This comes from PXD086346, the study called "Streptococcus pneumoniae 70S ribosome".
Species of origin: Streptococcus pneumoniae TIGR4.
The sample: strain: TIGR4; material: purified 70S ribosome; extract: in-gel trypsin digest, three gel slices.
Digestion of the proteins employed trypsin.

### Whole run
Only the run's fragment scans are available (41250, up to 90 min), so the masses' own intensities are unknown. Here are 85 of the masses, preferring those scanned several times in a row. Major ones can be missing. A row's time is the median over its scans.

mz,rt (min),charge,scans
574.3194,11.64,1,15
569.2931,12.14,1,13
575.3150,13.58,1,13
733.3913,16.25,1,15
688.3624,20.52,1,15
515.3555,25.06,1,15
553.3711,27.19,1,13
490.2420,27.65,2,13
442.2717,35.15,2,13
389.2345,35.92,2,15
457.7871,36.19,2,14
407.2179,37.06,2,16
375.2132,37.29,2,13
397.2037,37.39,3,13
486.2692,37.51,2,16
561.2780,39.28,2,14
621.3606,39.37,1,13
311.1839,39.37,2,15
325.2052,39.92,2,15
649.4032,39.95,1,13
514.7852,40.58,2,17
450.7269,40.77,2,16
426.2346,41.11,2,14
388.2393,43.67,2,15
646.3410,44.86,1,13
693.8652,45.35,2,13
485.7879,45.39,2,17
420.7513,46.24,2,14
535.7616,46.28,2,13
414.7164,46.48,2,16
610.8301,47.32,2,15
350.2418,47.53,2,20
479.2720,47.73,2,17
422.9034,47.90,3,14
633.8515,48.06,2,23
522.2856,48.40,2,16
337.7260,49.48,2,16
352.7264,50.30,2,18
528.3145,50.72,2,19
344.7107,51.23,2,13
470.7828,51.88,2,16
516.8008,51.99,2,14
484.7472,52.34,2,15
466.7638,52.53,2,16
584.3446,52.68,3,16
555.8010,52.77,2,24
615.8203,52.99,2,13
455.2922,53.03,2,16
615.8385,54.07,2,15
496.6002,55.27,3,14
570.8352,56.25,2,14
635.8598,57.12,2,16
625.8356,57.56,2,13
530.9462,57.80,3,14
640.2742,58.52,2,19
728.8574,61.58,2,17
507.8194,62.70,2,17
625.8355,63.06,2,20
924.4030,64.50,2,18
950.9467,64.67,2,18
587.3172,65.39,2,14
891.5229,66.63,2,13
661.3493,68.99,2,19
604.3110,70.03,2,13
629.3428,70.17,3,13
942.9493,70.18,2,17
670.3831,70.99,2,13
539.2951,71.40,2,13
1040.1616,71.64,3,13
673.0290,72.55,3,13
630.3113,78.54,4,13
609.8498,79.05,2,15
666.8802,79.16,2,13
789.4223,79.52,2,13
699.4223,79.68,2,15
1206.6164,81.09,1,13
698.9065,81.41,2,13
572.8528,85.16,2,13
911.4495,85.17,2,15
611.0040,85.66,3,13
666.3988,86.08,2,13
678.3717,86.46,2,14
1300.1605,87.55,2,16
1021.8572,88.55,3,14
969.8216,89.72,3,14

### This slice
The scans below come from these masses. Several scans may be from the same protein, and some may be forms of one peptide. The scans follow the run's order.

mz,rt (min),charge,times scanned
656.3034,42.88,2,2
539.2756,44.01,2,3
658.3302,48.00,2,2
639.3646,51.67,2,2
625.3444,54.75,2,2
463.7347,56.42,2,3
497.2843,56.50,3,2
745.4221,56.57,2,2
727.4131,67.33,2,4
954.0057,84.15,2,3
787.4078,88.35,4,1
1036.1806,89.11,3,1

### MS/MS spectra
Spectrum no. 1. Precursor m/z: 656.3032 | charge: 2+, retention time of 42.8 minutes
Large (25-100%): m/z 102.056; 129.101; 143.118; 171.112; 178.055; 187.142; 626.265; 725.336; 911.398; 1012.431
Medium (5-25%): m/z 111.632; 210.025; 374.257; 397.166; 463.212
ID: GLETGEVYC(cam)QR, probability 99%
Explained peaks: y(4) at 626.265, y(5) +V at 725.336, y(7) +GE at 911.398, b(2) +GL at 171.112, a(2) at 143.118, immonium E at 102.056

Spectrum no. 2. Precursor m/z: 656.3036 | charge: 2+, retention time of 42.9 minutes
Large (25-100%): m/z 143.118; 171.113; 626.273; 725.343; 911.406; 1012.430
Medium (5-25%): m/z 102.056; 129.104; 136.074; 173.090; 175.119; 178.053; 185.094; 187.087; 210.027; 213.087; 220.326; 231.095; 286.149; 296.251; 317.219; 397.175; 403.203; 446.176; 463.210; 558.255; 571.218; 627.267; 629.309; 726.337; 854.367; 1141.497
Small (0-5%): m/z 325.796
Same precursor as scan 1 and at about the same time. Recurring here: scan 1's b(2), y(4), y(5) and y(7).
ID: GLETGEVYC(cam)QR, probability 99%
Explained peaks: y(1) +R at 175.119, y(3) +C(cam)Q at 463.210, y(4) +Y at 626.273, y(5) +V at 725.343, y(7) +GE at 911.406, y(9) +ET at 1141.497, b(2) +GL at 171.113, y(2)-17 at 286.149, a(2) at 143.118, immonium E at 102.056, immonium Y at 136.074

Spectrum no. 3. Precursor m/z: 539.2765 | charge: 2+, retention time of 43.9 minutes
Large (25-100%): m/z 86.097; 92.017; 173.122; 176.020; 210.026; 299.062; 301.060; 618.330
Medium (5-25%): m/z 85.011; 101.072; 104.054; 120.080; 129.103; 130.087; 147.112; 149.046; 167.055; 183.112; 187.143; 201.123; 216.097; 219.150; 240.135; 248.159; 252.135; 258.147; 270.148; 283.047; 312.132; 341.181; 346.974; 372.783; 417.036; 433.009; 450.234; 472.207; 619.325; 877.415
ID: LSGAMPATAMK, probability 99%
Explained peaks: y(1) +K at 147.112, y(4) +TAM at 450.234, y(6) +PA at 618.330, y(9) +GAM at 877.415, b(2) +LS at 201.123, b(3) +G at 258.147, y(1)-18 at 129.103, y(1)-17 at 130.087, y(5)-18(2+) at 252.135, b(2)-18 at 183.112, b(3)-18 at 240.135, internal SGA at 216.097, internal PATA at 341.181, immonium L/I at 86.097, immonium M at 104.054

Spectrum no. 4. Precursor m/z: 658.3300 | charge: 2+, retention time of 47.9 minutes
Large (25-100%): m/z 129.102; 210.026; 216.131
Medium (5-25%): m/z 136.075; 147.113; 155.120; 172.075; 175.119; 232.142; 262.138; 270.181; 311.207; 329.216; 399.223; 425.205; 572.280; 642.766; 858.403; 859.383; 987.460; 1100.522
ID: SKLEGASAFYDK, probability 99%
Explained peaks: y(1) +K at 147.113, y(2) +D at 262.138, y(3) +Y at 425.205, y(4) +F at 572.280, y(8) at 858.403, y(9) +E at 987.460, y(10) +L at 1100.522, b(2) +SK at 216.131, b(3) +L at 329.216, y(1)-18 at 129.102, b(3)-18 at 311.207, immonium Y at 136.075

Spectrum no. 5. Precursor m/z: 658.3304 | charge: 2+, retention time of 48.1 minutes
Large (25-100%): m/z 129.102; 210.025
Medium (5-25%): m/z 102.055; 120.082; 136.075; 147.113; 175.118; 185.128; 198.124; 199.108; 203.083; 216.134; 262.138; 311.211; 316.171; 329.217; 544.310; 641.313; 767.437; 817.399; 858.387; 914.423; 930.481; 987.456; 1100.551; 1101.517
The same precursor as scan 4 and at about the same time. Shared peaks include scan 4's b(2), b(3), y(1), y(2), y(8) and y(9).
ID: SKLEGASAFYDK, probability 90%
Explained peaks: y(1) +K at 147.113, y(2) +D at 262.138, y(8) at 858.387, y(9) +E at 987.456, b(2) +SK at 216.134, b(3) +L at 329.217, y(1)-18 at 129.102, b(2)-18 at 198.124, b(2)-17 at 199.108, b(3)-18 at 311.211, immonium E at 102.055, immonium F at 120.082, immonium Y at 136.075

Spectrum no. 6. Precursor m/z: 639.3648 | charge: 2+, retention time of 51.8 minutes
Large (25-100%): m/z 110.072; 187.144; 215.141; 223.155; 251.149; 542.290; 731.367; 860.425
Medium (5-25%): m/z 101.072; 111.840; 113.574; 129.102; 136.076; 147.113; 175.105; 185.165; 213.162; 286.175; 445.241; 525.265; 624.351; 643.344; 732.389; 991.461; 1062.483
ID: HLGTLLTPPNSK, probability 90%
Explained peaks: y(1) +K at 147.113, y(4) +PNS at 445.241, y(5) +P at 542.290, y(6) +T at 643.344, b(2) +HL at 251.149, y(1)-18 at 129.102, y(5)-17 at 525.265, a(2) at 223.155, immonium H at 110.072

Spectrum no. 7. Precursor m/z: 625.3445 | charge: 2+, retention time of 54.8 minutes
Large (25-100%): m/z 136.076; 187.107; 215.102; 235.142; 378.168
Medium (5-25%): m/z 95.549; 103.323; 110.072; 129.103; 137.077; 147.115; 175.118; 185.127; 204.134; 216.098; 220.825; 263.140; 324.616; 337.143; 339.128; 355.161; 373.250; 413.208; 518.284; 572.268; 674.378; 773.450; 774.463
ID: DVYVVGVTNVGK, probability 99%
Explained peaks: y(1) +K at 147.115, y(2) +G at 204.134, y(5) +TNV at 518.284, y(7) +GV at 674.378, y(8) +V at 773.450, b(2) +DV at 215.102, b(3) +Y at 378.168, y(1)-18 at 129.103, a(2) at 187.107, internal TN at 216.098, internal VY-28 at 235.142, internal VY at 263.140, immonium Y at 136.076

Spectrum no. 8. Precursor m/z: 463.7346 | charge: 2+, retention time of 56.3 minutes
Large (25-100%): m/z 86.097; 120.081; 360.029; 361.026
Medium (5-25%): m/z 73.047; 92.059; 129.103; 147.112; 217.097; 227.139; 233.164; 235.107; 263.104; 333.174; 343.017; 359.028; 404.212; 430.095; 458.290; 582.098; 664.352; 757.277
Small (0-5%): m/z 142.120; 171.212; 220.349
ID: FDFIAGEK, probability 95%
Explained peaks: y(1) +K at 147.112, y(3) +GE at 333.174, y(4) +A at 404.212, b(2) +FD at 263.104, y(1)-18 at 129.103, a(2) at 235.107, immonium L/I at 86.097, immonium F at 120.081

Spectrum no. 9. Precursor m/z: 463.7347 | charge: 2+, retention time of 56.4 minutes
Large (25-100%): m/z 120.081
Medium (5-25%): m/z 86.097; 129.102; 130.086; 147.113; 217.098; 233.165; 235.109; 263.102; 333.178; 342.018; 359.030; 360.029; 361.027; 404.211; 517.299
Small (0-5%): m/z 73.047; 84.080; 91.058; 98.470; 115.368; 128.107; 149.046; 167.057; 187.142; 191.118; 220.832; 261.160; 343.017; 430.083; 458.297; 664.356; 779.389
The same precursor as scan 8 and at about the same time. Shared peaks include scan 8's b(2), y(1), y(3) and y(4).
ID: FDFIAGEK, probability 99%
Explained peaks: y(1) +K at 147.113, y(3) +GE at 333.178, y(4) +A at 404.211, y(5) +I at 517.299, y(6) +F at 664.356, y(7) +D at 779.389, b(2) +FD at 263.102, y(1)-18 at 129.102, y(1)-17 at 130.086, a(2) at 235.109, internal FI-28 at 233.165, internal FI at 261.160, immonium K-17 at 84.080, immonium L/I at 86.097, immonium F at 120.081

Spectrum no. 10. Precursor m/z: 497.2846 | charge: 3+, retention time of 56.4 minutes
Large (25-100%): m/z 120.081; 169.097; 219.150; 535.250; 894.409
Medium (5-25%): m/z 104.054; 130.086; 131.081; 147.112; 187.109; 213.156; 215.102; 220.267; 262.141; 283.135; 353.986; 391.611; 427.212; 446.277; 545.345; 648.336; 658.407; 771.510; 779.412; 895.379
ID: FVSGNDVLLVGNKK, probability 90%
Explained peaks: y(1) +K at 147.112, y(4) +GNK at 446.277, y(5) +V at 545.345, y(7) +LL at 771.510, y(1)-17 at 130.086, a(2) at 219.150, internal VS-18 at 169.097, internal VS at 187.109, internal DV at 215.102, immonium F at 120.081

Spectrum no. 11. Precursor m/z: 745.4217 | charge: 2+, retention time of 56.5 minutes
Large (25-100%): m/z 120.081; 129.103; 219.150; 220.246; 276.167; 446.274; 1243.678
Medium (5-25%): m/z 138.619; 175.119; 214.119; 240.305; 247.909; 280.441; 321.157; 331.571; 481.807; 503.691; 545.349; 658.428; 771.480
ID: FVSGNDVLLVGNKK, probability 90%
Explained peaks: y(4) at 446.274, y(5) +V at 545.349, y(6) +L at 658.428, y(12) at 1243.678, y(1)-18 at 129.103, a(2) at 219.150, immonium F at 120.081

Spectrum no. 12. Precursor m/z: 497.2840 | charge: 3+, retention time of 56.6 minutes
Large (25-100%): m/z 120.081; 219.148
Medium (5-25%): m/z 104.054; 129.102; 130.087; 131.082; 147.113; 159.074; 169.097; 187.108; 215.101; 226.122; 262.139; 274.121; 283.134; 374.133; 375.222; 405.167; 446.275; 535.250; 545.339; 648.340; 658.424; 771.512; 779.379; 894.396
The same neutral mass as scan 11, in a different charge state and at about the same time. Recurring here: that scan's y(4), y(5) and y(6).
ID: FVSGNDVLLVGNKK, probability 90%
Explained peaks: y(1) +K at 147.113, y(4) +GNK at 446.275, y(5) +V at 545.339, y(6) +L at 658.424, y(7) +L at 771.512, y(1)-18 at 129.102, y(1)-17 at 130.087, a(2) at 219.148, internal VS-18 at 169.097, internal VS at 187.108, internal SGND at 374.133, immonium F at 120.081

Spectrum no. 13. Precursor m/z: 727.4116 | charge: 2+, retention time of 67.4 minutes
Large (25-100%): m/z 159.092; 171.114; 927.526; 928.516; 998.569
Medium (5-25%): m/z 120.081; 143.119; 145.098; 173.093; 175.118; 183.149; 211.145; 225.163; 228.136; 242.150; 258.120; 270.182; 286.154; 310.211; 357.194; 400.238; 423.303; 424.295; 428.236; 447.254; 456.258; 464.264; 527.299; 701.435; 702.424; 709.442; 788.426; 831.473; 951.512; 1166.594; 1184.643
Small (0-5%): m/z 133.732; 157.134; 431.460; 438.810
ID: VAVWAPEGVAVVTR, probability 90%
Explained peaks: y(1) +R at 175.118, y(7) at 701.435, y(9) +PE at 927.526, y(9)(2+) at 464.264, y(10) +A at 998.569, y(11) +W at 1184.643, b(2) +VA at 171.114, b(3) +V at 270.182, b(4) +W at 456.258, b(5) +A at 527.299, a(2) at 143.119, internal GVA at 228.136, internal VW at 286.154, internal AVW at 357.194, immonium W at 159.092

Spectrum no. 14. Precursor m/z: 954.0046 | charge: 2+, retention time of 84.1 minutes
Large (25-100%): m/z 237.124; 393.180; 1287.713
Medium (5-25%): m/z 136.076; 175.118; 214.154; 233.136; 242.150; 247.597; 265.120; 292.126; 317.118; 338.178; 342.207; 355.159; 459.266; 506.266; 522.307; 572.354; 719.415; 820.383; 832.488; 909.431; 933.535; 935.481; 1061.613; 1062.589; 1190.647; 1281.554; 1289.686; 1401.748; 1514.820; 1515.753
ID: TYQLNPEQTLFLGGLGR, probability 99%
Explained peaks: y(1) +R at 175.118, y(5) at 459.266, y(6) +L at 572.354, y(7) +F at 719.415, y(8) +L at 832.488, y(9) +T at 933.535, y(10) +Q at 1061.613, y(11) +E at 1190.647, y(12) +P at 1287.713, y(13) +N at 1401.748, y(14) +L at 1514.820, b(2) +TY at 265.120, b(3) +Q at 393.180, b(4) +L at 506.266, y(10)-18(2+) at 522.307, a(2) at 237.124, internal QL-28 at 214.154, internal QL at 242.150, internal YQ at 292.126, internal PEQ at 355.159, immonium Y at 136.076

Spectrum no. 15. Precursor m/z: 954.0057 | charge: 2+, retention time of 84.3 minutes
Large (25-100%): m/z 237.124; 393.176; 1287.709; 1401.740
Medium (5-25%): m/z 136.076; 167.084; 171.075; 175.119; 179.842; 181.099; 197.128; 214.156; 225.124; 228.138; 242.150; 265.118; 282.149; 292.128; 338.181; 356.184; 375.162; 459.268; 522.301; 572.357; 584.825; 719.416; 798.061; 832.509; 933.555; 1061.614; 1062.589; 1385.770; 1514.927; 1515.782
Same precursor as scan 14 and at about the same time. Recurring here: that scan's y(1), y(5), y(6), y(7), y(9), y(10), y(12) and y(13).
ID: TYQLNPEQTLFLGGLGR, probability 99%
Explained peaks: y(1) +R at 175.119, y(5) at 459.268, y(6) +L at 572.357, y(7) +F at 719.416, y(8) +L at 832.509, y(9) +T at 933.555, y(10) +Q at 1061.614, y(12) +PE at 1287.709, y(13) +N at 1401.740, b(2) +TY at 265.118, b(3) +Q at 393.176, y(10)-18(2+) at 522.301, b(3)-18 at 375.162, a(2) at 237.124, internal QL-28 at 214.156, internal QL at 242.150, internal YQ at 292.128, immonium Y at 136.076

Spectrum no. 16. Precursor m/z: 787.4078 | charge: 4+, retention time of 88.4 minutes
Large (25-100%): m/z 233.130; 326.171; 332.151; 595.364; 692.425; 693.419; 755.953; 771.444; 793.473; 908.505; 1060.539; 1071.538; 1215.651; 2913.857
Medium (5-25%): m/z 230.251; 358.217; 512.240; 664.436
ID: FPGTTLDKIEIPLDDGSYIYDTPGIIHR, probability 60%
Explained peaks: y(5) at 595.364, y(6) +P at 692.425, y(7) +T at 793.473, y(8) +D at 908.505, y(9) +Y at 1071.538, b(11) at 1215.651, internal PLD at 326.171

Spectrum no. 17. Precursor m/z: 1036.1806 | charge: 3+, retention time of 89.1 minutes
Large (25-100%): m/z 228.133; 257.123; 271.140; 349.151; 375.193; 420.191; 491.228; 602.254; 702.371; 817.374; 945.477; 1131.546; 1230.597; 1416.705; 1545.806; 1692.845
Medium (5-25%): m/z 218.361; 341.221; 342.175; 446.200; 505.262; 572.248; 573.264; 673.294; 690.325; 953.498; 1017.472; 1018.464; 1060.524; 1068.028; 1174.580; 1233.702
ID: AQAAYNAAVIAANNAFEWVADKDNENVVK, probability 90%
Explained peaks: y(6) at 702.371, y(9) +DKD at 1060.524, y(10) +A at 1131.546, y(12) +WV at 1416.705, y(14) +FE at 1692.845, b(3) +AQA at 271.140, b(4) +A at 342.175, b(7) +YNA at 690.325, b(6)-17 at 602.254, b(7)-17 at 673.294, internal NAA at 257.123, internal AYN at 349.151

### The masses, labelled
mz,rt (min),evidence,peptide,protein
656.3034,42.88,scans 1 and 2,GLETGEVYC(cam)QR,GTP-binding protein (A0A0H2UR97)
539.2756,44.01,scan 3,LSGAMPATAMK,Cell wall surface anchor family protein (A0A0H2UNM7)
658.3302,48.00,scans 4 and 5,SKLEGASAFYDK,GTP-binding protein (A0A0H2UR97)
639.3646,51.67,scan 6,HLGTLLTPPNSK,GTP-binding protein (A0A0H2UR97)
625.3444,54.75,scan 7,DVYVVGVTNVGK,GTP-binding protein (A0A0H2UR97)
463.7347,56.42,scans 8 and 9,FDFIAGEK,GTP-binding protein (A0A0H2UR97)
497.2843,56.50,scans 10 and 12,FVSGNDVLLVGNKK,GTP-binding protein (A0A0H2UR97)
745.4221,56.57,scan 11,FVSGNDVLLVGNKK,GTP-binding protein (A0A0H2UR97)
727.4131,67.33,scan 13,VAVWAPEGVAVVTR,GTP-binding protein (A0A0H2UR97)
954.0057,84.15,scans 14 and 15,TYQLNPEQTLFLGGLGR,GTP-binding protein (A0A0H2UR97)
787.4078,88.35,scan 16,FPGTTLDKIEIPLDDGSYIYDTPGIIHR (uncertain),"GTP-binding protein (A0A0H2UR97), if the peptide is right"
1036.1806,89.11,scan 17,AQAAYNAAVIAANNAFEWVADKDNENVVK,Cell wall surface anchor family protein (A0A0H2UNM7)

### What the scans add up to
- Scans 1, 2, 4, 5, 6, 7, 8, 9, 10, 11, 12, 13, 14 and 15: 8 peptides of GTP-binding protein (SP_1749, A0A0H2UR97). These scans cover residues 32-42, 96-109, 165-176, 251-275, 291-314 and 351-364 of its 368 residues. Scan 16 may belong here too.
- Scans 3 and 17: 2 peptides of Cell wall surface anchor family protein (SP_0463, A0A0H2UNM7). These scans cover residues 109-119 and 526-554 of its 665 residues.